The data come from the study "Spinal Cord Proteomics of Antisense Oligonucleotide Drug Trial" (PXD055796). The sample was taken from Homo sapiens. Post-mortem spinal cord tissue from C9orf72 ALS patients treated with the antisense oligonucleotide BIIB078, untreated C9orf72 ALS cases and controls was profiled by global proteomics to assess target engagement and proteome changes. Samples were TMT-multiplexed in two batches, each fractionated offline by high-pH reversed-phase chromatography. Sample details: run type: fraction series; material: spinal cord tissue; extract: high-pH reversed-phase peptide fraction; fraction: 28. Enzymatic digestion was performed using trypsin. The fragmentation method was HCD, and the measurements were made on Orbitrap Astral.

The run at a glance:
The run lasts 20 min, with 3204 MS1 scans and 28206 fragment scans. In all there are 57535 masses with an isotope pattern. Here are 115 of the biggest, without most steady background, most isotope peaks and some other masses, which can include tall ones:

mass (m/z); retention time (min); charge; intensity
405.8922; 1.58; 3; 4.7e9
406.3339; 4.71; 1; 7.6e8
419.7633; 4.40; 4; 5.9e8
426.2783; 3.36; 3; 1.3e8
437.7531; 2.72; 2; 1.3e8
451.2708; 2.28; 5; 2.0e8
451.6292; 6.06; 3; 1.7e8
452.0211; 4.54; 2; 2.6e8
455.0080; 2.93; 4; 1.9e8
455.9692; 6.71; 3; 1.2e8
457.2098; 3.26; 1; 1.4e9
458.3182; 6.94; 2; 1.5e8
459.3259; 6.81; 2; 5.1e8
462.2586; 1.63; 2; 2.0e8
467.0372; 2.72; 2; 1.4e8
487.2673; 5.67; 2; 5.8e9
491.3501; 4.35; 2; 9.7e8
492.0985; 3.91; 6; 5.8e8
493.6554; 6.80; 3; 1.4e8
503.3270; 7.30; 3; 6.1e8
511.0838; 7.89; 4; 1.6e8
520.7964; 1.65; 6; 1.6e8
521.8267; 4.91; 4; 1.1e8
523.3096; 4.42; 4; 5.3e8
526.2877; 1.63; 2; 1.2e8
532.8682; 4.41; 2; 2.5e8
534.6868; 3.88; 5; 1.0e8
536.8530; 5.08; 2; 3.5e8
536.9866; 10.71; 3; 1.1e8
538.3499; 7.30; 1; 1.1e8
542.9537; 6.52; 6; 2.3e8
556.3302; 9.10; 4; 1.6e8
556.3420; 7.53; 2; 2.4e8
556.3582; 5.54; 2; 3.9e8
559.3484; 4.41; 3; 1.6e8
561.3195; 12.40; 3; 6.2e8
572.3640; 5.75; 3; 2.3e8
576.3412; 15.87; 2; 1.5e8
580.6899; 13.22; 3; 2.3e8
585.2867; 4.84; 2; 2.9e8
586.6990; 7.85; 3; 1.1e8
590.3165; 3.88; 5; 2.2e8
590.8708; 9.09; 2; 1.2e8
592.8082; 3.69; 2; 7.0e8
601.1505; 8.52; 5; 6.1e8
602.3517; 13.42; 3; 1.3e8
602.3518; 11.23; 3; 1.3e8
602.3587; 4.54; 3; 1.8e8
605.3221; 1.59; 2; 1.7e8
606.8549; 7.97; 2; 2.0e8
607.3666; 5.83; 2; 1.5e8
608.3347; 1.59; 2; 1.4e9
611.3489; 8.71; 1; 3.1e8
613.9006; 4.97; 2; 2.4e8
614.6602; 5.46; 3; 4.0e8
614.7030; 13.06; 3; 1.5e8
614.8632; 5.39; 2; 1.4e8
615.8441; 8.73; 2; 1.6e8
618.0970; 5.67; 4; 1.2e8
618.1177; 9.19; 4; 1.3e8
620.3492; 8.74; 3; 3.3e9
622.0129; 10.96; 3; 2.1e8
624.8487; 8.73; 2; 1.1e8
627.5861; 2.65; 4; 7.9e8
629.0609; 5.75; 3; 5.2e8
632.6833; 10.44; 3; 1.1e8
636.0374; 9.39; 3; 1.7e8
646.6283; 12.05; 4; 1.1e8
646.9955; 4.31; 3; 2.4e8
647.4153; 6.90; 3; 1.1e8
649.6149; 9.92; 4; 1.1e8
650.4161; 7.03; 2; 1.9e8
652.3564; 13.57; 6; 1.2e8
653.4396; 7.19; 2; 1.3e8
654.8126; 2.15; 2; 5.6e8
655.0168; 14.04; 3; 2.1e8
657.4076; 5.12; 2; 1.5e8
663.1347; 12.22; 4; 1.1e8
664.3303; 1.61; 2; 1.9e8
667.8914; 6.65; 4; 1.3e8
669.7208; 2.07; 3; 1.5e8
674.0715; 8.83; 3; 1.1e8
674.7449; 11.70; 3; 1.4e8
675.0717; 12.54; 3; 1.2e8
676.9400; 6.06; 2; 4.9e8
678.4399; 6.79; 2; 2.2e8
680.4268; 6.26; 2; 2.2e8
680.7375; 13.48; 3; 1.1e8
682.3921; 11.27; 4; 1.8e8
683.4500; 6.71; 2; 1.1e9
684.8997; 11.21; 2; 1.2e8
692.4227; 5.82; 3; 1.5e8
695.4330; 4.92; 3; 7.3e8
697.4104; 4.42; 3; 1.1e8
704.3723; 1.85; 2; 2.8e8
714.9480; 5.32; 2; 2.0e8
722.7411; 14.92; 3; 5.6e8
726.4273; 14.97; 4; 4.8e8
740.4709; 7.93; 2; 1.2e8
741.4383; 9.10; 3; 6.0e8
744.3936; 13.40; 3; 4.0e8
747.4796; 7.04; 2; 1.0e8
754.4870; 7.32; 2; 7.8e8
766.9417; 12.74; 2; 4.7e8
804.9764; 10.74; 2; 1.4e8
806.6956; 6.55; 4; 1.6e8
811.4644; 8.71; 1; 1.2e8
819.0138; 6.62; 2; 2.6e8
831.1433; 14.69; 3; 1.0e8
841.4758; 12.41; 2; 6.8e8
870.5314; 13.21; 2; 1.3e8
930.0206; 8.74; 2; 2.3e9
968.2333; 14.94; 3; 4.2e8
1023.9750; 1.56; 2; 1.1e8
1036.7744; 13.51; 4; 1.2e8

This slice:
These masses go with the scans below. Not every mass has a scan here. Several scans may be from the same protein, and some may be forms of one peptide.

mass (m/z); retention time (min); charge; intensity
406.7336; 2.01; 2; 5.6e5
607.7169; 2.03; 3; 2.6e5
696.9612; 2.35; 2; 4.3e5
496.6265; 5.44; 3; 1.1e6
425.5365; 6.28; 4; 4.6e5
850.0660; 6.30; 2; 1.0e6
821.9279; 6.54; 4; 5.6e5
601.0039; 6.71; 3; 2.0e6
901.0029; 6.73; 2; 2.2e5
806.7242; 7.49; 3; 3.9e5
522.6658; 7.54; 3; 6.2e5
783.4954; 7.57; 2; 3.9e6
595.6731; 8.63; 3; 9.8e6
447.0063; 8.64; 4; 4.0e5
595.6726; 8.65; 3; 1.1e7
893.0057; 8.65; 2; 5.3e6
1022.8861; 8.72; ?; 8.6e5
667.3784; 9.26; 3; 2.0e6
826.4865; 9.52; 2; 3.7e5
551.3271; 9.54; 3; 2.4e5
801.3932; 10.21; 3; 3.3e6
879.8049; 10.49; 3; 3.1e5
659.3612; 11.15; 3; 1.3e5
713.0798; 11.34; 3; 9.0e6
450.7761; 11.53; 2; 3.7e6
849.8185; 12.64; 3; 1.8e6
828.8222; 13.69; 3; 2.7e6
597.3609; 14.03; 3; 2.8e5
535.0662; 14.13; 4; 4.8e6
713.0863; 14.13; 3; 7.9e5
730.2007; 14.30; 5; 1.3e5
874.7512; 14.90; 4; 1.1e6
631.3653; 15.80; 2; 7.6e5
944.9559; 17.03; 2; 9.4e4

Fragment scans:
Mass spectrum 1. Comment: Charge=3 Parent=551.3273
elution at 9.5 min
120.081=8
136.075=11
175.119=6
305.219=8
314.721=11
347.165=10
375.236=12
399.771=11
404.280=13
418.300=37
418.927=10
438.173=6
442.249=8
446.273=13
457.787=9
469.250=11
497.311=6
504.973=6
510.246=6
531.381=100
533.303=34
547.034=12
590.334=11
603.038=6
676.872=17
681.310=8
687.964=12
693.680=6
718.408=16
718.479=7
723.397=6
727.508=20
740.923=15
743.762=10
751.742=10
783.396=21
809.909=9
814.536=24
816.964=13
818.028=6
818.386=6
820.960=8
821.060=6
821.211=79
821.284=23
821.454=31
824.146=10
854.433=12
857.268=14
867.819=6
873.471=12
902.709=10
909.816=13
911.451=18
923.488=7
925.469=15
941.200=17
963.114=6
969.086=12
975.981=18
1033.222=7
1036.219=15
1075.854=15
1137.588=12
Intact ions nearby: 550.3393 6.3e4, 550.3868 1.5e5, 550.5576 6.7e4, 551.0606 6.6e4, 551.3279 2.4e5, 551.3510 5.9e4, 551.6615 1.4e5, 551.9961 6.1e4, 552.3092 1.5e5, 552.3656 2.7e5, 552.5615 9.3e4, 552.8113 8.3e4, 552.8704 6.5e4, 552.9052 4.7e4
What each peak is: {"175.119": "y(1) +R", "375.236": "y(3) +VT", "446.273": "y(4) +A", "533.303": "y(5) +S", "783.396": "y(7) +SY", "854.433": "y(8) +A", "925.469": "y(9) +A", "418.300": "b(1) +[TMTpro]-I", "531.381": "b(2) +L", "727.508": "b(4) +PV", "136.075": "Imm-Y"}
Suggested sequence: [TMTpro]-ILPVAASYSAVTR (confident, 99%)
From: Gamma-tubulin complex component 2 (TUBGCP2, Q9BSJ2)

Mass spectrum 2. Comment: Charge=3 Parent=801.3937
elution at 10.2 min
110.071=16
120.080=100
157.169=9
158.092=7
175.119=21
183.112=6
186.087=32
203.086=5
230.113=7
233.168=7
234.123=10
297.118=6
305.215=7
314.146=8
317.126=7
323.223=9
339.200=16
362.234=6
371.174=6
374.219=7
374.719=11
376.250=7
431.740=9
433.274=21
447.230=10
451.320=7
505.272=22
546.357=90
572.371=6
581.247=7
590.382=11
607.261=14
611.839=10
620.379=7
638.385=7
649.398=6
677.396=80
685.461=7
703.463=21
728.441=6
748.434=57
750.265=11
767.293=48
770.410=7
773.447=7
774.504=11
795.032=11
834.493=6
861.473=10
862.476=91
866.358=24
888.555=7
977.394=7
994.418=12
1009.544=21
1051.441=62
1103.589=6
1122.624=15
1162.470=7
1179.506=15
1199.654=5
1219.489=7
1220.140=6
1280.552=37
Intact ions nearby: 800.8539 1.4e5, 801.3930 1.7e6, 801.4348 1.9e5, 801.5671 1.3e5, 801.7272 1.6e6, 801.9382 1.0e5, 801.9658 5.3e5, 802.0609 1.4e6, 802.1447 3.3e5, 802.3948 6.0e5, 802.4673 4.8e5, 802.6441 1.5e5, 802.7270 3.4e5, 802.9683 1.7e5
What each peak is: {"175.119": "y(1) +R", "447.230": "y(4) +NGT", "607.261": "y(5) +C[Carbamidomethyl]", "767.293": "y(6) +C[Carbamidomethyl]", "866.358": "y(7) +V", "994.418": "y(8) +Q", "1051.441": "y(9) +G", "1179.506": "y(10) +Q", "1280.552": "y(11) +T", "362.234": "b(1) +[TMTpro]-G", "433.274": "b(2) +A", "546.357": "b(3) +L", "677.396": "b(4) +M", "748.434": "b(5) +A", "862.476": "b(6) +N", "1009.544": "b(7) +F", "1122.624": "b(8) +L", "158.092": "y(1)-NH3", "750.265": "y(6)-NH3", "977.394": "y(8)-NH3", "1162.470": "y(10)-NH3", "581.247": "y(10)-H2O++", "649.398": "a(4)", "186.087": "int AN", "203.086": "int MA", "230.113": "int TQ", "314.146": "int QGQ", "317.126": "int MAN", "120.080": "Imm-F", "305.215": "intact tag"}
Suggested sequence: [TMTpro]-GALMANFLTQGQVC[Carbamidomethyl]C[Carbamidomethyl]NGTR (confident, 99%)
From: 4-trimethylaminobutyraldehyde dehydrogenase (ALDH9A1, P49189)

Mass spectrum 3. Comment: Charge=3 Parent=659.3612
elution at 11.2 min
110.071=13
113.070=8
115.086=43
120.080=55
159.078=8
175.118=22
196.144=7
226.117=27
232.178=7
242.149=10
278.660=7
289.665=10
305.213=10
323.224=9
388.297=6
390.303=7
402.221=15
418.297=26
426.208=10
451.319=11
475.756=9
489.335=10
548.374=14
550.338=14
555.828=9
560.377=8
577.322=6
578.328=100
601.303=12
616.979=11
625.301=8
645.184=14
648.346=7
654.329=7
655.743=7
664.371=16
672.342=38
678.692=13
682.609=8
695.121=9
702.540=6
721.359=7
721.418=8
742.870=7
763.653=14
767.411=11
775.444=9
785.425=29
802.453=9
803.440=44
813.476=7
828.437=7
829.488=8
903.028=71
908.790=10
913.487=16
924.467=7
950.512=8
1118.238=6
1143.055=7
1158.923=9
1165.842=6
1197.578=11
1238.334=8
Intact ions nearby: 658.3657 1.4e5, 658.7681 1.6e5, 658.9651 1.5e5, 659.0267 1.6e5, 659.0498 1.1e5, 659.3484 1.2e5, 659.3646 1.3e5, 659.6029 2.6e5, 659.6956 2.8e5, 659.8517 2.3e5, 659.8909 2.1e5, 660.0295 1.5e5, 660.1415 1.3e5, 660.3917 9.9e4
What each peak is: {"175.118": "y(1) +R", "601.303": "y(6)", "672.342": "y(7) +A", "785.425": "y(8) +L", "913.487": "y(9) +Q", "418.297": "b(1) +[TMTpro]-L", "578.328": "b(2) +C[Carbamidomethyl]", "803.440": "b(4) +PQ", "950.512": "b(5) +F", "426.208": "y(4)-NH3", "654.329": "y(7)-H2O", "767.411": "y(8)-H2O", "390.303": "a(1)", "550.338": "a(2)", "775.444": "a(4)", "159.078": "int AS", "226.117": "int PQ", "242.149": "int LQ", "120.080": "Imm-F", "305.213": "intact tag"}
Suggested sequence: [TMTpro]-LC[Carbamidomethyl]PQFLQLASANT[Dehydrated]AR (likely, 80%) or [TMTpro]-LC[Carbamidomethyl]PQFLQLAS[Dehydrated]ANTAR (unlikely, 5%)
Positional isomers that this scan does not fully resolve.
From: STAM-binding protein (STAMBP, O95630)

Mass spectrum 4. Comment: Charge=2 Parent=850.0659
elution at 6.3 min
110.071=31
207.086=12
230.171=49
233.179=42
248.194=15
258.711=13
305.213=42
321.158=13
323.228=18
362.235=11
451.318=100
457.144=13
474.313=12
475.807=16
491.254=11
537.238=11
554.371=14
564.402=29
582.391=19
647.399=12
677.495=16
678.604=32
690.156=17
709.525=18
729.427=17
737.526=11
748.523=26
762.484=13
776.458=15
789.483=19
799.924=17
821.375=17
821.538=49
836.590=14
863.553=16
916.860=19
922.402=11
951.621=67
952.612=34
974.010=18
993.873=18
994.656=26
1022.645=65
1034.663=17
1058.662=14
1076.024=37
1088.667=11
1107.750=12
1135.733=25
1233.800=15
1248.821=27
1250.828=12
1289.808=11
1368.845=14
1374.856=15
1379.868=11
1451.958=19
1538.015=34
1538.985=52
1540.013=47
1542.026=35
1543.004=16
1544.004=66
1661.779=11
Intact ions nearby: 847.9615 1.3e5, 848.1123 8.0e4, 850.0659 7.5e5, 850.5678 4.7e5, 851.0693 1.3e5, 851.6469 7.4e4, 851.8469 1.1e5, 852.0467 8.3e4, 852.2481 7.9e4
What each peak is: {"451.318": "y(1) +K[TMTpro]", "564.402": "y(2) +L", "677.495": "y(3) +L", "748.523": "y(4) +A", "863.553": "y(5) +D", "737.526": "b(1) +[TMTpro]-K[TMTpro]", "836.590": "b(2) +V", "951.621": "b(3) +D", "1022.645": "b(4) +A", "1135.733": "b(5) +L", "1248.821": "b(6) +L", "709.525": "a(1)", "994.656": "a(4)", "305.213": "intact tag"}
Suggested sequence: [TMTpro]-K[TMTpro]VDALLK[TMTpro] (confident, 99%)
From: CAP-Gly domain-containing linker protein 2 (CLIP2, Q9UDT6)

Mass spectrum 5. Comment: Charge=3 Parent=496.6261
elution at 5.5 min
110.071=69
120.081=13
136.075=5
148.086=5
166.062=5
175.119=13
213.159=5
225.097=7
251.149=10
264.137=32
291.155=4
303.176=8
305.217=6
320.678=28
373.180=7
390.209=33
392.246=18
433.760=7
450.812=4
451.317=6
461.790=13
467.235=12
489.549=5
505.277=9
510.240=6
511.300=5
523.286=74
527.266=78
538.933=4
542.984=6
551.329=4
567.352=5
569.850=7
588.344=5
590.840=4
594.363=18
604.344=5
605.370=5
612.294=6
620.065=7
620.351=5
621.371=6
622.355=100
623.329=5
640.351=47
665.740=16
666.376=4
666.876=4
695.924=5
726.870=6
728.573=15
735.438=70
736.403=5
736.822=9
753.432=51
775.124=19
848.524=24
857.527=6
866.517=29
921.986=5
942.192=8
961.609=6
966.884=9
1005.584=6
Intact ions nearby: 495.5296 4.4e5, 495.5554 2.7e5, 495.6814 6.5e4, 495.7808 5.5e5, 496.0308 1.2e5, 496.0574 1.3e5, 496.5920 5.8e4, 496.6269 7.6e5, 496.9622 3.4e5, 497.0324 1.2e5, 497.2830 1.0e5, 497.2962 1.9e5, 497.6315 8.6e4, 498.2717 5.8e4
What each peak is: {"175.119": "y(1) +R", "303.176": "y(2) +Q", "390.209": "y(3) +S", "527.266": "y(4) +H", "264.137": "y(4)++", "640.351": "y(5) +L", "320.678": "y(5)++", "753.432": "y(6) +L", "866.517": "y(7) +L", "433.760": "y(7)++", "392.246": "b(1) +[TMTpro]-S", "523.286": "b(2) +M", "622.355": "b(3) +V", "735.438": "b(4) +L", "848.524": "b(5) +L", "961.609": "b(6) +L", "373.180": "y(3)-NH3", "510.240": "y(4)-NH3", "623.329": "y(5)-NH3", "736.403": "y(6)-NH3", "505.277": "b(2)-H2O", "604.344": "b(3)-H2O", "594.363": "a(3)", "213.159": "int VL", "225.097": "int HS", "251.149": "int LH", "110.071": "Imm-H", "305.217": "intact tag"}
Suggested sequence: [TMTpro]-SMVLLLHSQR (confident, 99%)
From: Teneurin-4 (TENM4, Q6N022) (or a close relative)

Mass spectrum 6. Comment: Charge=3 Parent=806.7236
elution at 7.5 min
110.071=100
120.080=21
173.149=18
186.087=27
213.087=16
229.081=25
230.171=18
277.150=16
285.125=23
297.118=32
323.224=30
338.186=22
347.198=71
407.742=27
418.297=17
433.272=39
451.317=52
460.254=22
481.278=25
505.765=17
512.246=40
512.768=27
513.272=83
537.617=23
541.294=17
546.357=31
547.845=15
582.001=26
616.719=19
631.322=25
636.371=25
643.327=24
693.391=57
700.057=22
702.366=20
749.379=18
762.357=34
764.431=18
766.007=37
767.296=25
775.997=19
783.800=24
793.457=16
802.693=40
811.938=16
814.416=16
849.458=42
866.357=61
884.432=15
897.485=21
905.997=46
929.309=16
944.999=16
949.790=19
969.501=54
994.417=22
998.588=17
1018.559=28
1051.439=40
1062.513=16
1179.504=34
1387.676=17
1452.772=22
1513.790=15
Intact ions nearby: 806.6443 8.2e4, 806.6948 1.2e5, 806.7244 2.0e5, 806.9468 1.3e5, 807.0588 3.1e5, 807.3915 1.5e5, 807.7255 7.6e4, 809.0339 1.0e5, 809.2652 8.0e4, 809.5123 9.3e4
Against scan 2, the neutral mass is about 15.99 Da heavier. Recurring here: that scan's b(2), b(3), y(6), y(7), y(8), y(9) and y(10). Moved by the same mass: that scan's b(4) to 693.391, b(5) to 764.431.
What each peak is: {"767.296": "y(6)", "866.357": "y(7) +V", "994.417": "y(8) +Q", "1051.439": "y(9) +G", "1179.504": "y(10) +Q", "433.272": "b(2) +[TMTpro]-GA", "546.357": "b(3) +L", "693.391": "b(4) +M[Oxidation]", "764.431": "b(5) +A", "120.080": "Imm-F"}
Suggested sequence: [TMTpro]-GALM[Oxidation]ANFLTQGQVC[Carbamidomethyl]C[Carbamidomethyl]NGTR (confident, 99%)
From: 4-trimethylaminobutyraldehyde dehydrogenase (ALDH9A1, P49189)

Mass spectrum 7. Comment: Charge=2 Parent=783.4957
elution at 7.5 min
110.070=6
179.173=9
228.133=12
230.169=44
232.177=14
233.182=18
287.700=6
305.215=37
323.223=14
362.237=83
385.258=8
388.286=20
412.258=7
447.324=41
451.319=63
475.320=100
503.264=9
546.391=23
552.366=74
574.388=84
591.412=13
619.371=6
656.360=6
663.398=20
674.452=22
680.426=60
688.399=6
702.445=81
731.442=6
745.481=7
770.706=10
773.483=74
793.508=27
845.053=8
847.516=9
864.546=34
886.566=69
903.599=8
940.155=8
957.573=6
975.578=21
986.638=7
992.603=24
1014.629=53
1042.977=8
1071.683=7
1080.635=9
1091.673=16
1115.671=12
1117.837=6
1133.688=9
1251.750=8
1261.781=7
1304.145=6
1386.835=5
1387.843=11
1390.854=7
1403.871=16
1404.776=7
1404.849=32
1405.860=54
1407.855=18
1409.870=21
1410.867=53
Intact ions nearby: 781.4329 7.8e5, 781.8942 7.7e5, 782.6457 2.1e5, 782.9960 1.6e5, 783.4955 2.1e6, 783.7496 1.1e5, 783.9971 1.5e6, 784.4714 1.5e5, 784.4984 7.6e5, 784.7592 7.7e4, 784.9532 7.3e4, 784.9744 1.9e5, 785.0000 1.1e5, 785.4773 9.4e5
What each peak is: {"451.319": "y(1) +K[TMTpro]", "552.366": "y(2) +T", "680.426": "y(3) +Q", "793.508": "y(4) +L", "864.546": "y(5) +A", "992.603": "y(6) +Q", "1091.673": "y(7) +V", "362.237": "b(1) +[TMTpro]-G", "475.320": "b(2) +L", "574.388": "b(3) +V", "702.445": "b(4) +Q", "773.483": "b(5) +A", "886.566": "b(6) +L", "1014.629": "b(7) +Q", "1115.671": "b(8) +T", "663.398": "y(3)-NH3", "847.516": "y(5)-NH3", "975.578": "y(6)-NH3", "447.324": "a(2)", "546.391": "a(3)", "674.452": "a(4)", "228.133": "int VQ", "412.258": "int LVQA", "305.215": "intact tag"}
Suggested sequence: [TMTpro]-GLVQALQTK[TMTpro] (confident, 99%)
From: Fatty acid synthase (FASN, P49327)

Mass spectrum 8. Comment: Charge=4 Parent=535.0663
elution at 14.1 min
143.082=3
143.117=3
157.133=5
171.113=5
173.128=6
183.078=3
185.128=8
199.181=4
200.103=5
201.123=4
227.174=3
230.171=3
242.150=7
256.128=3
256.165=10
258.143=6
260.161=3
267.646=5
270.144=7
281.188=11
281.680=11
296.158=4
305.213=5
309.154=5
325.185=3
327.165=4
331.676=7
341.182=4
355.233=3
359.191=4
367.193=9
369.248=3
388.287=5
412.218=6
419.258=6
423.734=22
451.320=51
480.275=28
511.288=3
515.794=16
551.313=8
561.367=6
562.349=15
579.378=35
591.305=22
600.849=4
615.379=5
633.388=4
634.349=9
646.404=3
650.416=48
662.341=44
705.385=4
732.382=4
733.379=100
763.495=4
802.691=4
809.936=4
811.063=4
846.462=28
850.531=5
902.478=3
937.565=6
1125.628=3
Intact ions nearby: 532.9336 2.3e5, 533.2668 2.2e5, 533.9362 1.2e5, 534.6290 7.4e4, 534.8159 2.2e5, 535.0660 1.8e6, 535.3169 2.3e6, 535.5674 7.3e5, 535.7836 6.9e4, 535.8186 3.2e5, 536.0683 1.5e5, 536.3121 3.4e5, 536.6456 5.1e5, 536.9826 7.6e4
What each peak is: {"451.320": "y(1) +K[TMTpro]", "579.378": "y(2) +Q", "650.416": "y(3) +A", "763.495": "y(4) +I", "850.531": "y(5) +S", "937.565": "y(6) +S", "646.404": "y(10)++", "419.258": "b(1) +[TMTpro]-N", "591.305": "b(3) +DG", "662.341": "b(4) +A", "733.379": "b(5) +A", "846.462": "b(6) +I", "561.367": "y(2)-H2O", "562.349": "y(2)-NH3", "281.680": "y(2)-NH3++", "633.388": "y(3)-NH3", "634.349": "a(4)", "705.385": "a(5)", "143.082": "int AA", "143.117": "int AV-CO", "157.133": "int AI-CO", "171.113": "int AV", "173.128": "int SI-CO", "185.128": "int AI", "199.181": "int IL-CO", "200.103": "int AQ", "201.123": "int SI", "227.174": "int IL", "242.150": "int AAV", "256.165": "int AAI", "258.143": "int AVS", "355.233": "int LAAV", "359.191": "int SSIA", "369.248": "int AAIL", "305.213": "intact tag"}
Suggested sequence: [TMTpro]-NDGAAILAAVSSIAQK[TMTpro] (confident, 99%)
From: NADH-ubiquinone oxidoreductase 75 kDa subunit, mitochondrial (NDUFS1, P28331)

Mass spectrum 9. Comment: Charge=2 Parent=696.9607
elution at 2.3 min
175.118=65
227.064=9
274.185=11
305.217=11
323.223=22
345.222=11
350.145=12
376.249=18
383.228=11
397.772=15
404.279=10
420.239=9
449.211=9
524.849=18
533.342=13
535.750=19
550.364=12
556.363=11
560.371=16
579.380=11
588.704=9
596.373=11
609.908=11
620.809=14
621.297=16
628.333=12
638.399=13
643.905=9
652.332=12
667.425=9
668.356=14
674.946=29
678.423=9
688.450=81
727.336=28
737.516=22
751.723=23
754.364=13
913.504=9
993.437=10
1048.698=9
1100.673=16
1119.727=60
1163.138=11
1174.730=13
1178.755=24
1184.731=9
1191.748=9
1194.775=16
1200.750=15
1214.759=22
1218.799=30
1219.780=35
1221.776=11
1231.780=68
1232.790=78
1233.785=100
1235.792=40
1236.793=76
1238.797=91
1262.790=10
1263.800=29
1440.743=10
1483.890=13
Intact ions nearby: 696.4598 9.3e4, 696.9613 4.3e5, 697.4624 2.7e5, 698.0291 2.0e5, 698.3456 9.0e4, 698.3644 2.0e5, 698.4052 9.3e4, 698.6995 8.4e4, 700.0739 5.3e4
What each peak is: {"175.118": "y(1) +R", "274.185": "y(2) +V", "345.222": "y(3) +A", "737.516": "b(1) +[TMTpro]-K[TMTpro]", "1048.698": "b(4) +TPI", "524.849": "b(4)++", "1119.727": "b(5) +A", "560.371": "b(5)++", "1218.799": "b(6) +V", "609.908": "b(6)++", "638.399": "y(6)-H2O", "688.450": "precursor-NH3++", "383.228": "int TPIA"}
Suggested sequence: [TMTpro]-K[TMTpro]TPIAVR (likely, 75%)
From: Catalase (CAT, P04040), if the peptide is right

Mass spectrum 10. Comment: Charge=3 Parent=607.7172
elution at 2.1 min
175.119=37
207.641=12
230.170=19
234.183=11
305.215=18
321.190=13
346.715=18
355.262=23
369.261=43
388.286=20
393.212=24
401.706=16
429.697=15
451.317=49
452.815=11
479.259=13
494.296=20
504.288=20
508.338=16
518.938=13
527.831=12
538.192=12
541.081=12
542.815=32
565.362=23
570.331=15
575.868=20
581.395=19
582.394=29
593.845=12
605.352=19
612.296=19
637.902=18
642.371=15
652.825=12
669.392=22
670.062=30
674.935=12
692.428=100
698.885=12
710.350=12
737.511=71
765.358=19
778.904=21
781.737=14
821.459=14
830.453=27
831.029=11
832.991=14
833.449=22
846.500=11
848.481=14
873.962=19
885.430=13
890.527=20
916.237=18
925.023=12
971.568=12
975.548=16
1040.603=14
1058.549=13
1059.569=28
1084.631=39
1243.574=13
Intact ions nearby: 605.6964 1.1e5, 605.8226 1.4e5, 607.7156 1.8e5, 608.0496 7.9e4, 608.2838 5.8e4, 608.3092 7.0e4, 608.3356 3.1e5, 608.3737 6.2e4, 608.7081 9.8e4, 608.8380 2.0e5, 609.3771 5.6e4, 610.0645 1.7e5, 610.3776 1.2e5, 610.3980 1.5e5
What each peak is: {"451.317": "y(1) +K[TMTpro]", "508.338": "y(2) +G", "692.428": "y(4) +PS", "346.715": "y(4)++", "890.527": "y(6) +PT", "494.296": "y(7)++ +P", "1084.631": "y(8) +P", "542.815": "y(8)++", "737.511": "b(1) +[TMTpro]-K[TMTpro]", "369.261": "b(1)++", "565.362": "b(5)++", "393.212": "int PPPT", "305.215": "intact tag"}
Suggested sequence: [TMTpro]-K[TMTpro]PPPTPSGK[TMTpro] (confident, 99%)
From: FERM, ARHGEF and pleckstrin domain-containing protein 1 (FARP1, Q9Y4F1)

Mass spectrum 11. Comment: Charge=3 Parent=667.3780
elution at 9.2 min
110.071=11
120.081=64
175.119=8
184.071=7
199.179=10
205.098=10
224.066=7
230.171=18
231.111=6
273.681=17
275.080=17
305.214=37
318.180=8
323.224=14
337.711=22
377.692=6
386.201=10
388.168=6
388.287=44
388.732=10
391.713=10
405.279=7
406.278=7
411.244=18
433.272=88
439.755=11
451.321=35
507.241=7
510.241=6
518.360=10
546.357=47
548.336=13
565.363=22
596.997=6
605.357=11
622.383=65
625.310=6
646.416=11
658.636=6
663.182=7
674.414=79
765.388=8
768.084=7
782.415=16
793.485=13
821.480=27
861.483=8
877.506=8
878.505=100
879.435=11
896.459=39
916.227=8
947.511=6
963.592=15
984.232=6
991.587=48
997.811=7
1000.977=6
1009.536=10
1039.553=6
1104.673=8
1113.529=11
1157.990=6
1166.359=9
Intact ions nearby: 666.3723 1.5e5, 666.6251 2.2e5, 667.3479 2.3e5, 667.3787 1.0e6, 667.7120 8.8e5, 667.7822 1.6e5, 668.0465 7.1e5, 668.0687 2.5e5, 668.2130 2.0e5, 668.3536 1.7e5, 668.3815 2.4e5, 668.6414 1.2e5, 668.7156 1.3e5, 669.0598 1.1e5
What each peak is: {"451.321": "y(1) +K[TMTpro]", "565.363": "y(2) +N", "622.383": "y(3) +G", "782.415": "y(4) +C[Carbamidomethyl]", "391.713": "y(4)++", "896.459": "y(5) +N", "1009.536": "y(6) +I", "433.272": "b(1) +[TMTpro]-Q", "546.357": "b(2) +I", "674.414": "b(3) +Q", "821.480": "b(4) +F", "878.505": "b(5) +G", "991.587": "b(6) +L", "1104.673": "b(7) +I", "548.336": "y(2)-NH3", "605.357": "y(3)-NH3", "765.388": "y(4)-NH3", "879.435": "y(5)-NH3", "861.483": "b(5)-NH3", "405.279": "a(1)", "518.360": "a(2)", "646.416": "a(3)", "793.485": "a(4)", "963.592": "a(6)", "205.098": "int FG", "275.080": "int NC[Carbamidomethyl]", "318.180": "int FGL", "388.168": "int INC[Carbamidomethyl]", "120.081": "Imm-F", "305.214": "intact tag"}
Suggested sequence: [TMTpro]-QIQFGLINC[Carbamidomethyl]GNK[TMTpro] (confident, 99%)
From: Fascin (FSCN1, Q16658)

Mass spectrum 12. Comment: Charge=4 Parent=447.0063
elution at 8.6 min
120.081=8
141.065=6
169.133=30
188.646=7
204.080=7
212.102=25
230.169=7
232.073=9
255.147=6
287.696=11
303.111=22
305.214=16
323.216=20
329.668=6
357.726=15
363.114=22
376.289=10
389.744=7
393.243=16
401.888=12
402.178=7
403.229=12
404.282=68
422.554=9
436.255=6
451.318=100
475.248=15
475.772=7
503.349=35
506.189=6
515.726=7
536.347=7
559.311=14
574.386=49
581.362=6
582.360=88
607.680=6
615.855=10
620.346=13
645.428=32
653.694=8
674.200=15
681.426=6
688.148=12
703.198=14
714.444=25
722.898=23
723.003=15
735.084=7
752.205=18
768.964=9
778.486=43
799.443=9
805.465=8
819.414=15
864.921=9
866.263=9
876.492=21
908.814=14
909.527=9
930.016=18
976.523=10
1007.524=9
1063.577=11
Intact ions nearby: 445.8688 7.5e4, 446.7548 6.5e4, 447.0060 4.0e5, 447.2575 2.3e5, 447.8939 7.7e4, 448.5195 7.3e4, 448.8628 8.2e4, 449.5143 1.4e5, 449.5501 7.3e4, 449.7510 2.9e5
What each peak is: {"451.318": "y(1) +K[TMTpro]", "582.360": "y(2) +M", "681.426": "y(3) +V", "778.486": "y(4) +P", "389.744": "y(4)++", "909.527": "y(5) +M", "404.282": "b(1) +[TMTpro]-V", "503.349": "b(2) +V", "574.386": "b(3) +A", "645.428": "b(4) +A", "805.465": "b(5) +C[Carbamidomethyl]", "876.492": "b(6) +A", "1007.524": "b(7) +M", "376.289": "a(1)", "204.080": "int AC[Carbamidomethyl]-CO", "232.073": "int AC[Carbamidomethyl]", "303.111": "int AAC[Carbamidomethyl]", "363.114": "int C[Carbamidomethyl]AM", "402.178": "int VAAC[Carbamidomethyl]", "305.214": "intact tag"}
Suggested sequence: [TMTpro]-VVAAC[Carbamidomethyl]AMPVMK[TMTpro] (confident, 99%)
From: NADH-ubiquinone oxidoreductase 75 kDa subunit, mitochondrial (NDUFS1, P28331)

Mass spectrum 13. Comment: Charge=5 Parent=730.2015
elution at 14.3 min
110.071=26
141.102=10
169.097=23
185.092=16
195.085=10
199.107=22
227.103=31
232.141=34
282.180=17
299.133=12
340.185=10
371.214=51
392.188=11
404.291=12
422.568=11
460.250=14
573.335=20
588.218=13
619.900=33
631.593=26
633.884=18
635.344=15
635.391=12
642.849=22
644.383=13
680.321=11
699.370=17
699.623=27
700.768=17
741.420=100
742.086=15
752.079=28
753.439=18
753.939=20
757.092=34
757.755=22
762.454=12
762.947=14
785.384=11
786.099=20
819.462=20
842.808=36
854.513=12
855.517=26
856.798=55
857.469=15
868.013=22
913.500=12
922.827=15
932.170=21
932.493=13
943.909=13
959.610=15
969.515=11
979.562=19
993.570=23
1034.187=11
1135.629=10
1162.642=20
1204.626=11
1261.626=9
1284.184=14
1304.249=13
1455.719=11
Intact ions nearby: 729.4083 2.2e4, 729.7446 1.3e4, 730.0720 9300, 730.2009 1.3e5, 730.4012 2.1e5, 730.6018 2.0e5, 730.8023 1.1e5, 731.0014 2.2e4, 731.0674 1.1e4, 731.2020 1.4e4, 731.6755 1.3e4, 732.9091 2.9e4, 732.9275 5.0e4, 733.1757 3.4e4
What each peak is: {"232.141": "y(2) +GR", "460.250": "y(4) +LD", "573.335": "y(5) +L", "644.383": "y(6) +A", "741.420": "y(7) +P", "371.214": "y(7)++", "854.513": "y(8) +I", "404.291": "b(1) +[TMTpro]-V", "959.610": "b(6)", "633.884": "b(9)++ +HGL", "762.454": "b(11)++ +WA", "868.013": "b(13)++ +PN", "757.092": "b(17)+++", "786.099": "b(18)+++ +S", "1284.184": "b(20)++ +PN", "969.515": "b(23)+++ +PEI", "753.439": "b(11)-H2O++", "282.180": "int IPA", "299.133": "int SPN", "340.185": "int PEI", "110.071": "Imm-H", "753.939": "b(11)-H2O++ isotope"}
Suggested sequence: [TMTpro]-VLLSLEHGLWAPNLHFHSPNPEIPALLDGR (probable, 90%)
From: Fatty acid synthase (FASN, P49327)

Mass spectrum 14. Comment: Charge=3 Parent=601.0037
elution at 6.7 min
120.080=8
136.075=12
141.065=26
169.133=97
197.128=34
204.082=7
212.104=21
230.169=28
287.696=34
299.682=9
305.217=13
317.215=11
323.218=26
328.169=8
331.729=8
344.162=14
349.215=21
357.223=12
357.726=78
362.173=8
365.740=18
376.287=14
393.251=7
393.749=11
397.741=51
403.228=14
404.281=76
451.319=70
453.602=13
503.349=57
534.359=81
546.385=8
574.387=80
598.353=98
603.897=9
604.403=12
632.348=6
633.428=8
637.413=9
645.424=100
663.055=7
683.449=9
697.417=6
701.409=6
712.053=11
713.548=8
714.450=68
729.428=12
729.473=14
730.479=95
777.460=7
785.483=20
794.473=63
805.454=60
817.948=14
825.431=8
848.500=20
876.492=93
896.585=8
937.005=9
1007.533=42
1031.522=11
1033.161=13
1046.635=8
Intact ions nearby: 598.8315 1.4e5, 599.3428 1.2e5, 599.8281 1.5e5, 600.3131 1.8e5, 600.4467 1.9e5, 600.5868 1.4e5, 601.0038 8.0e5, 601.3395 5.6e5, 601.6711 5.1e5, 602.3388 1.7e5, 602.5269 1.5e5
Compared with scan 12, the neutral mass is about 15.99 Da heavier. Shared peaks include that scan's b(1), b(2), b(3), b(4), b(5), b(6), b(7) and y(1). Moved by the same mass, divided by the ion's charge: scan 12's y(2) to 598.353, y(3) to 697.417, y(4) to 794.473, y(4)++ to 397.741.
What each peak is: {"451.319": "y(1) +K[TMTpro]", "598.353": "y(2) +M[Oxidation]", "299.682": "y(2)++", "697.417": "y(3) +V", "349.215": "y(3)++", "794.473": "y(4) +P", "397.741": "y(4)++", "404.281": "b(1) +[TMTpro]-V", "503.349": "b(2) +V", "574.387": "b(3) +A", "645.424": "b(4) +A", "805.454": "b(5) +C[Carbamidomethyl]", "876.492": "b(6) +A", "1007.533": "b(7) +M", "534.359": "y(2)-CH4SO", "633.428": "y(3)-CH4SO", "317.215": "y(3)-CH4SO++", "730.479": "y(4)-CH4SO", "365.740": "y(4)-CH4SO++", "376.287": "a(1)", "777.460": "a(5)", "848.500": "a(6)", "169.133": "int PV-CO", "197.128": "int PV", "328.169": "int MPV", "344.162": "int PVM[Oxidation]"}
Suggested sequence: [TMTpro]-VVAAC[Carbamidomethyl]AMPVM[Oxidation]K[TMTpro] (confident, 99%)
From: NADH-ubiquinone oxidoreductase 75 kDa subunit, mitochondrial (NDUFS1, P28331)

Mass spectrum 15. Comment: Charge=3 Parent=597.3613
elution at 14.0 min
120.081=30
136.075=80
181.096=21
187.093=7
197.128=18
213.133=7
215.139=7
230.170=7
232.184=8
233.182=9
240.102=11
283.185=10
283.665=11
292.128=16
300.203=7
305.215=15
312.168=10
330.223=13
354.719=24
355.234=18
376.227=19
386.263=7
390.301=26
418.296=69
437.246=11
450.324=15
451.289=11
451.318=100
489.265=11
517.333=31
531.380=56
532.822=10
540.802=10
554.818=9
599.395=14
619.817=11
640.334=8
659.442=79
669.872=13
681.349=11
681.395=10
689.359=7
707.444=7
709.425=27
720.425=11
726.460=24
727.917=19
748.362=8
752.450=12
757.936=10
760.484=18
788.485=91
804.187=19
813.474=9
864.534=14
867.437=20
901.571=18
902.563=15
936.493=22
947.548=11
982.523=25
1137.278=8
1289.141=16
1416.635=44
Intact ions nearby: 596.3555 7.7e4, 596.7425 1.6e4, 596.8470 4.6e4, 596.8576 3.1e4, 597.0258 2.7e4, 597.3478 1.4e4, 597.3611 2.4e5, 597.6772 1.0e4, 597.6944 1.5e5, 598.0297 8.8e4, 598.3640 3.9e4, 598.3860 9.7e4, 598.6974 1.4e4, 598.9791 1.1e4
What each peak is: {"451.318": "y(1) +K[TMTpro]", "726.460": "y(3) +QF", "418.296": "b(1) +[TMTpro]-I", "531.380": "b(2) +L", "659.442": "b(3) +Q", "788.485": "b(4) +E", "901.571": "b(5) +L", "709.425": "y(3)-NH3", "390.301": "a(1)", "760.484": "a(4)", "292.128": "int YQ", "120.081": "Imm-F", "136.075": "Imm-Y", "305.215": "intact tag"}
Suggested sequence: [TMTpro]-ILQELYQFK[TMTpro] (confident, 99%)
From: UPF0489 protein C5orf22 (C5orf22, Q49AR2)

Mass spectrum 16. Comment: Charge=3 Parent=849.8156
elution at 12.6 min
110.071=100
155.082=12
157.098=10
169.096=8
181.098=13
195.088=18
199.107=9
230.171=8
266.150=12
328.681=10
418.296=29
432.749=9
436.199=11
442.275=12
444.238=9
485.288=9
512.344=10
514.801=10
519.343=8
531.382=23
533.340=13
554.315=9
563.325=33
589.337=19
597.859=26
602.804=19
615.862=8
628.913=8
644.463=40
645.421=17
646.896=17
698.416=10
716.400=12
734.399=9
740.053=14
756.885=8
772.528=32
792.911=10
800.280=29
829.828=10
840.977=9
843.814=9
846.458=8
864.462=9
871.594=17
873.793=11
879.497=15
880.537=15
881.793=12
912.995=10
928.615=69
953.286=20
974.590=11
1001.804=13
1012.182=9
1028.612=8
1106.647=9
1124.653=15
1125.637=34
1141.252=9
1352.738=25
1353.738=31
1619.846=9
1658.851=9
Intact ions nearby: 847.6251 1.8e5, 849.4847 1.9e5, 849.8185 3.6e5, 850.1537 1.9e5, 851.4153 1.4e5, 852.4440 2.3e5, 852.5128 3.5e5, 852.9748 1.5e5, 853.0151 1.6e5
What each peak is: {"716.400": "y(7)", "1124.653": "y(11)", "1352.738": "y(13) +PM", "418.296": "b(1) +[TMTpro]-L", "531.382": "b(2) +L", "644.463": "b(3) +I", "772.528": "b(4) +Q", "871.594": "b(5) +V", "928.615": "b(6) +G", "533.340": "b(7)++ +H", "597.859": "b(8)++ +E", "1106.647": "y(11)-H2O", "554.315": "y(11)-NH3++", "1658.851": "y(16)-NH3", "843.814": "precursor-NH3+++", "157.098": "int VG", "181.098": "int PT-H2O", "195.088": "int GH", "199.107": "int PT", "110.071": "Imm-H", "1353.738": "y(13) isotope"}
Suggested sequence: [TMTpro]-LLIQVGHEPMPPTLGTNVLGR at M+1 (probable, 85%)
From: Mitochondrial carrier homolog 1 (MTCH1, Q9NZJ7)

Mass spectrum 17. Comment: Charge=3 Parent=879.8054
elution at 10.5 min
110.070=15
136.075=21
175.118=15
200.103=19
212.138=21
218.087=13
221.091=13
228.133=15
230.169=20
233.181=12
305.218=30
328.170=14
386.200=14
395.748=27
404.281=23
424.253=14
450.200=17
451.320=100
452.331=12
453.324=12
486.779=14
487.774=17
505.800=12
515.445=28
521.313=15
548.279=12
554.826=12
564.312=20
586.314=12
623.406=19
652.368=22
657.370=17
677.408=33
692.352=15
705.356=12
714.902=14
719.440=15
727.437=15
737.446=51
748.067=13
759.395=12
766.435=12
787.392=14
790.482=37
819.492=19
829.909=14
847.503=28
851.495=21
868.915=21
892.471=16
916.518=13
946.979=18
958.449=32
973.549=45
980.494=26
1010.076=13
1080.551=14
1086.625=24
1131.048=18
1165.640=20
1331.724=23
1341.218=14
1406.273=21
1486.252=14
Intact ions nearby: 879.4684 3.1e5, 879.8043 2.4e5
What each peak is: {"175.118": "y(1) +R", "1331.724": "y(12)", "677.408": "b(3) +[TMTpro]-QPF", "790.482": "b(4) +L", "847.503": "b(5) +G", "305.218": "intact tag"}
Suggested sequence: [TMTpro]-QPFLGTLQDNLIEMDILGASR at M+2 (possible, 40%)
From: Teneurin-4 (TENM4, Q6N022), if the peptide is right

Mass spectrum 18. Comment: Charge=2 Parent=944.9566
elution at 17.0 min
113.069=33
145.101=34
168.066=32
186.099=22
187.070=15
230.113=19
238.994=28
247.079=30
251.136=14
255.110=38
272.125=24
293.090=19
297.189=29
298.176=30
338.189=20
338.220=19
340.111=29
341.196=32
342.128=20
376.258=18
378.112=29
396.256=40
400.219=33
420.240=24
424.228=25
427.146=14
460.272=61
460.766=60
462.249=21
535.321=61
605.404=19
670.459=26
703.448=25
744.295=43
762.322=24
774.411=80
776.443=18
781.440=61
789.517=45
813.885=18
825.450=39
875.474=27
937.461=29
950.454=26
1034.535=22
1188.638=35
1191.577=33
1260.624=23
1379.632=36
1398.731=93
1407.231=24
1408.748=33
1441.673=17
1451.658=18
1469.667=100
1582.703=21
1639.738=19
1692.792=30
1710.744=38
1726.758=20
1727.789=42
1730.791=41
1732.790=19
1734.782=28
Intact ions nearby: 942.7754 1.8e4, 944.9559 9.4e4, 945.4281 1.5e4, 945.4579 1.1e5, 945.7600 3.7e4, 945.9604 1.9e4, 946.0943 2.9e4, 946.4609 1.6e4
What each peak is: -
Suggested sequence: not identified

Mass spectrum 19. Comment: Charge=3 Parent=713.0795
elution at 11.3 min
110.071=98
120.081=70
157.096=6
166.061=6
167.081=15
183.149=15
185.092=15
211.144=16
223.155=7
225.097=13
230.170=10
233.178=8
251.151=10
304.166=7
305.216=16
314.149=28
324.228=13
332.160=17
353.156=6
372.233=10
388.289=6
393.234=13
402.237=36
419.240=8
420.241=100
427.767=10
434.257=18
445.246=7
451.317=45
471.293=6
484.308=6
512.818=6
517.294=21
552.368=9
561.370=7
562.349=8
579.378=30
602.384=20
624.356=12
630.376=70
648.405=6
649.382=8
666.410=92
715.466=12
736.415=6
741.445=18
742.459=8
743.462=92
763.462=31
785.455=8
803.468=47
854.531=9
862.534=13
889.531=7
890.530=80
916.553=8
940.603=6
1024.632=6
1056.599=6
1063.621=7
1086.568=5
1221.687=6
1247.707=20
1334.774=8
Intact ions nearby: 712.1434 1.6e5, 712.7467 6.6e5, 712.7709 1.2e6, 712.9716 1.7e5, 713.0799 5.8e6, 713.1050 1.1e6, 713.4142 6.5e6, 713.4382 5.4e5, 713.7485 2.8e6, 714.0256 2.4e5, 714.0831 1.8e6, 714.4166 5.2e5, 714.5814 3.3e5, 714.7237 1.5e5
What each peak is: {"451.317": "y(1) +K[TMTpro]", "579.378": "y(2) +Q", "666.410": "y(3) +S", "803.468": "y(4) +H", "402.237": "y(4)++", "916.553": "y(5) +I", "1063.621": "y(6) +F", "1247.707": "y(8) +PS", "624.356": "y(8)++", "420.241": "b(1) +[TMTpro]-D", "517.294": "b(2) +P", "630.376": "b(3) +I", "743.462": "b(4) +L", "890.530": "b(5) +F", "1221.687": "b(8) +PSF", "1334.774": "b(9) +I", "736.415": "b(10)++ +H", "561.370": "y(2)-H2O", "562.349": "y(2)-NH3", "648.405": "y(3)-H2O", "649.382": "y(3)-NH3", "785.455": "y(4)-H2O", "393.234": "y(4)-H2O++", "1056.599": "b(7)-H2O", "602.384": "a(3)", "715.466": "a(4)", "862.534": "a(5)", "157.096": "int PS-CO", "167.081": "int PS-H2O", "183.149": "int PI-CO", "185.092": "int PS", "211.144": "int PI", "223.155": "int IH-CO", "225.097": "int HS", "251.151": "int IH", "314.149": "int FPS-H2O", "324.228": "int PIL", "332.160": "int FPS", "353.156": "int HSQ", "445.246": "int LFPS", "471.293": "int PILF", "110.071": "Imm-H", "120.081": "Imm-F", "305.216": "intact tag"}
Suggested sequence: [TMTpro]-DPILFPSFIHSQK[TMTpro] (confident, 99%)
From: Catalase (CAT, P04040)

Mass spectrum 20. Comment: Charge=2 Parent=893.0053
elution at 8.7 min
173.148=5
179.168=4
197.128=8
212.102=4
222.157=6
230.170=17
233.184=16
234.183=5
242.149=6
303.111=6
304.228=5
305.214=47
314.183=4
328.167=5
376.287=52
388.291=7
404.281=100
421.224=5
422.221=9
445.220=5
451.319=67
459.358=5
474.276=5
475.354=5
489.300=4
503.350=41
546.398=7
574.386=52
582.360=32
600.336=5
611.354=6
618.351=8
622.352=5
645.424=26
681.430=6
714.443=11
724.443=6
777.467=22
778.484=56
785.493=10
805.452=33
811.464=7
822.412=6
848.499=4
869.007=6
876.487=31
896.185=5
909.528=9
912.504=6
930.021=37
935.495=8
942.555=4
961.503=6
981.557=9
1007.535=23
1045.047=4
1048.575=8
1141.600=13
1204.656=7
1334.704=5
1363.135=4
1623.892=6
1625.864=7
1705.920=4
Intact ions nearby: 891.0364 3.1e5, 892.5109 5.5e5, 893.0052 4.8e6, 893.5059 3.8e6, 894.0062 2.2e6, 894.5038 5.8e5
The same neutral mass as scan 12, at another charge and at about the same time. The peaks in common include scan 12's b(5), b(6), b(7), y(1), y(2), y(3), y(4) and y(5).
What each peak is: {"451.319": "y(1) +K[TMTpro]", "582.360": "y(2) +M", "681.430": "y(3) +V", "778.484": "y(4) +P", "909.528": "y(5) +M", "404.281": "b(1) +[TMTpro]-V", "503.350": "b(2) +V", "574.386": "b(3) +A", "645.424": "b(4) +A", "805.452": "b(5) +C[Carbamidomethyl]", "876.487": "b(6) +A", "1007.535": "b(7) +M", "1334.704": "b(10) +PVM", "376.287": "a(1)", "475.354": "a(2)", "546.398": "a(3)", "848.499": "a(6)", "197.128": "int PV", "242.149": "int VAA", "303.111": "int AAC[Carbamidomethyl]", "328.167": "int MPV", "305.214": "intact tag"}
Suggested sequence: [TMTpro]-VVAAC[Carbamidomethyl]AMPVMK[TMTpro] (confident, 99%)
From: NADH-ubiquinone oxidoreductase 75 kDa subunit, mitochondrial (NDUFS1, P28331)

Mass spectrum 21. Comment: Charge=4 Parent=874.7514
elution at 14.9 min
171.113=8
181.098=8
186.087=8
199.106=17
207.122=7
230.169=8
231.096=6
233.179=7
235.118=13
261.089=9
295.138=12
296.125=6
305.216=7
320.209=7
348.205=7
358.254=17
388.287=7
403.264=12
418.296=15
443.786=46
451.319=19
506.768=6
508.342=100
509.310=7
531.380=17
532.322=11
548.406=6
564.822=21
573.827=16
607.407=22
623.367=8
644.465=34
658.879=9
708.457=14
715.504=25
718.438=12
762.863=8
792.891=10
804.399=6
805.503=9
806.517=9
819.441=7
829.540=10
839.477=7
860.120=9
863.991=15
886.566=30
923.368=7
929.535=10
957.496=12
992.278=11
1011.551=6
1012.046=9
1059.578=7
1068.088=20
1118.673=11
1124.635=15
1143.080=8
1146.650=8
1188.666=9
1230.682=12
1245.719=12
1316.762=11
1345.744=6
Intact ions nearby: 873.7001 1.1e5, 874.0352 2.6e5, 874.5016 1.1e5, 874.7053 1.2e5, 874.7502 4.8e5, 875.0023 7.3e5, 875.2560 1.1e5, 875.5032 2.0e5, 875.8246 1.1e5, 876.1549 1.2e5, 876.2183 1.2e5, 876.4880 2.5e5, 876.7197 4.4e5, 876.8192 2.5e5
What each peak is: {"451.319": "y(1) +K[TMTpro]", "508.342": "y(2) +G", "607.407": "y(3) +V", "708.457": "y(4) +T", "805.503": "y(5) +P", "418.296": "b(1) +[TMTpro]-L", "531.380": "b(2) +L", "644.465": "b(3) +L", "715.504": "b(4) +A", "829.540": "b(5) +N", "886.566": "b(6) +G", "1146.650": "b(8) +ME", "1245.719": "b(9) +V", "1316.762": "b(10) +A", "1011.551": "b(16)++", "1068.088": "b(17)++ +L", "1124.635": "b(18)++ +L", "1188.666": "b(20)++ +AG", "1345.744": "b(23)++ +TVN", "1059.578": "b(17)-NH3++", "171.113": "int VA", "181.098": "int PT-H2O", "186.087": "int AN", "199.106": "int PT", "207.122": "int PH-CO", "231.096": "int TE", "235.118": "int PH", "261.089": "int ME", "348.205": "int PHL", "532.322": "int PHLLA", "305.216": "intact tag", "1012.046": "b(16)++ isotope"}
Suggested sequence: [TMTpro]-LLLANGMEVALQTEPHLLAGTVNPTVGK[TMTpro] at M+1 (confident, 99%)
From: Teneurin-4 (TENM4, Q6N022)

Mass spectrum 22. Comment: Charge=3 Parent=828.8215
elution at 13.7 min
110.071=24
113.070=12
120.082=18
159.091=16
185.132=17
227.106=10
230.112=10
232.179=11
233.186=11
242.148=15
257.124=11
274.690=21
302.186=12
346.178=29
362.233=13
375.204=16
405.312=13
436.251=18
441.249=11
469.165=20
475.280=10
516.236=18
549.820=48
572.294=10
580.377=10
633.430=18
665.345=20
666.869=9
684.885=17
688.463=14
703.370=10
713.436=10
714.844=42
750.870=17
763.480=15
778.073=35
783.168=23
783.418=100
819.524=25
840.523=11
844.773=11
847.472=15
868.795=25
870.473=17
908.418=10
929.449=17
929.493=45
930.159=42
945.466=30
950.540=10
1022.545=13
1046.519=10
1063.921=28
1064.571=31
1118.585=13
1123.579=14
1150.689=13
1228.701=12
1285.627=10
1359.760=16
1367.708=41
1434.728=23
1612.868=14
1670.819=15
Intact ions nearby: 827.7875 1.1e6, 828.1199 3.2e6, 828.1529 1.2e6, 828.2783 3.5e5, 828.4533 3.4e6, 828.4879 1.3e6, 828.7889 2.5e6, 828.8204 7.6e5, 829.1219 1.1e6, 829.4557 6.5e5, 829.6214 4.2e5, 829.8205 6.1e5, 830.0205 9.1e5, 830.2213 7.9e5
What each peak is: -
Suggested sequence: no reliable match

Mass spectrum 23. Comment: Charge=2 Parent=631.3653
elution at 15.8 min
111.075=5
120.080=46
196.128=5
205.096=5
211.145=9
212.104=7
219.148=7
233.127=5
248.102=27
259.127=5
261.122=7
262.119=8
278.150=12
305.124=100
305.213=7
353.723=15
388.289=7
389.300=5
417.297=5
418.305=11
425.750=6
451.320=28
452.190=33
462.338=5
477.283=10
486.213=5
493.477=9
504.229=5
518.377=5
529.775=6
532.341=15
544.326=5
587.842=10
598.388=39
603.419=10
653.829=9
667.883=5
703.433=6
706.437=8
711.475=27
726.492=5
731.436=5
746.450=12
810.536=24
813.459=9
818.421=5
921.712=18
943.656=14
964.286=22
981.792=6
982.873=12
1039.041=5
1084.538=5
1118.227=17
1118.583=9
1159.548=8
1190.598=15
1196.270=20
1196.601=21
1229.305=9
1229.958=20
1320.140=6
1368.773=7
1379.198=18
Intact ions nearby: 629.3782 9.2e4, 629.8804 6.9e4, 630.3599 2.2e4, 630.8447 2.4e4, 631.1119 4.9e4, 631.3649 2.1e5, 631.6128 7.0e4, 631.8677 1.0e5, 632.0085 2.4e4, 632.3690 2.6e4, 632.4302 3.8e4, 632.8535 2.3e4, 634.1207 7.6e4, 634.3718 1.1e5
What each peak is: -
Suggested sequence: no reliable match

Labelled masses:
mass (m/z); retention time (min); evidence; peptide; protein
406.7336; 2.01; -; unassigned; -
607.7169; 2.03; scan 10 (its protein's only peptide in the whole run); [TMTpro]-K[TMTpro]PPPTPSGK[TMTpro]; FARP1 (rests on one peptide)
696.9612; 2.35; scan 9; [TMTpro]-K[TMTpro]TPIAVR (uncertain); CAT, if the peptide is right
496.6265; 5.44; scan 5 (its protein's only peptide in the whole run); [TMTpro]-SMVLLLHSQR; TENM4 (or a close relative) (rests on one peptide)
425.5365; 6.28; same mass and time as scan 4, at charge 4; [TMTpro]-K[TMTpro]VDALLK[TMTpro]; CLIP2
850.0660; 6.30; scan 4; [TMTpro]-K[TMTpro]VDALLK[TMTpro]; CLIP2
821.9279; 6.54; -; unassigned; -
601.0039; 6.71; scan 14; [TMTpro]-VVAAC[Carbamidomethyl]AMPVM[Oxidation]K[TMTpro]; NDUFS1
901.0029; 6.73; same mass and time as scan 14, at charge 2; [TMTpro]-VVAAC[Carbamidomethyl]AMPVM[Oxidation]K[TMTpro]; NDUFS1
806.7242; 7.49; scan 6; [TMTpro]-GALM[Oxidation]ANFLTQGQVC[Carbamidomethyl]C[Carbamidomethyl]NGTR; ALDH9A1
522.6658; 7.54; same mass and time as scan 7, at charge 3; [TMTpro]-GLVQALQTK[TMTpro]; FASN
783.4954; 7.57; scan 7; [TMTpro]-GLVQALQTK[TMTpro]; FASN
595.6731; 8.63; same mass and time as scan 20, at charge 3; [TMTpro]-VVAAC[Carbamidomethyl]AMPVMK[TMTpro]; NDUFS1
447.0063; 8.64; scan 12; [TMTpro]-VVAAC[Carbamidomethyl]AMPVMK[TMTpro]; NDUFS1
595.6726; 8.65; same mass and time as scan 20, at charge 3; [TMTpro]-VVAAC[Carbamidomethyl]AMPVMK[TMTpro]; NDUFS1
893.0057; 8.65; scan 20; [TMTpro]-VVAAC[Carbamidomethyl]AMPVMK[TMTpro]; NDUFS1
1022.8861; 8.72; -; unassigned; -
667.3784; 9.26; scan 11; [TMTpro]-QIQFGLINC[Carbamidomethyl]GNK[TMTpro]; FSCN1
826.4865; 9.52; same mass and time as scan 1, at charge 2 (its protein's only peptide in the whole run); [TMTpro]-ILPVAASYSAVTR; TUBGCP2 (rests on one peptide)
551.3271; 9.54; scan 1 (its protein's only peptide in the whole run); [TMTpro]-ILPVAASYSAVTR; TUBGCP2 (rests on one peptide)
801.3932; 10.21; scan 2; [TMTpro]-GALMANFLTQGQVC[Carbamidomethyl]C[Carbamidomethyl]NGTR; ALDH9A1
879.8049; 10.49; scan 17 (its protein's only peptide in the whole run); [TMTpro]-QPFLGTLQDNLIEMDILGASR at M+2 (only a guess); TENM4, if the peptide is right (rests on one peptide)
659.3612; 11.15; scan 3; [TMTpro]-LC[Carbamidomethyl]PQFLQLASANT[Dehydrated]AR (site uncertain); STAMBP
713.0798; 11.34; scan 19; [TMTpro]-DPILFPSFIHSQK[TMTpro]; CAT
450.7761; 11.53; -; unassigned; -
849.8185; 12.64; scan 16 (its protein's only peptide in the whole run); [TMTpro]-LLIQVGHEPMPPTLGTNVLGR at M+1; MTCH1 (rests on one peptide)
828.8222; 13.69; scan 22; unassigned; -
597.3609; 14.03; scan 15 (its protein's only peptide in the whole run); [TMTpro]-ILQELYQFK[TMTpro]; C5orf22 (rests on one peptide)
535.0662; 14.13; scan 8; [TMTpro]-NDGAAILAAVSSIAQK[TMTpro]; NDUFS1
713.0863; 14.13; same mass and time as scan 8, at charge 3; [TMTpro]-NDGAAILAAVSSIAQK[TMTpro]; NDUFS1
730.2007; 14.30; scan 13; [TMTpro]-VLLSLEHGLWAPNLHFHSPNPEIPALLDGR; FASN
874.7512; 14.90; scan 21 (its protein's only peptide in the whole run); [TMTpro]-LLLANGMEVALQTEPHLLAGTVNPTVGK[TMTpro] at M+1; TENM4 (rests on one peptide)
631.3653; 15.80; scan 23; unassigned; -
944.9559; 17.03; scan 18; unassigned; -

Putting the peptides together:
- Scans 5 and 21: 2 peptides of Teneurin-4 (TENM4, Q6N022). These scans cover residues 1770-1797 and 1932-1941 of its 2769 residues. 1 of the peptides could also come from a close relative. Scan 17 may belong here too.
- Scans 7 and 13: 2 peptides of Fatty acid synthase (FASN, P49327). These scans cover residues 344-373 and 1143-1151 of its 2511 residues.
- Scans 8, 12, 14 and 20: 2 peptides of NADH-ubiquinone oxidoreductase 75 kDa subunit, mitochondrial (NDUFS1, P28331). These scans cover residues 88-98 and 484-499 of its 727 residues.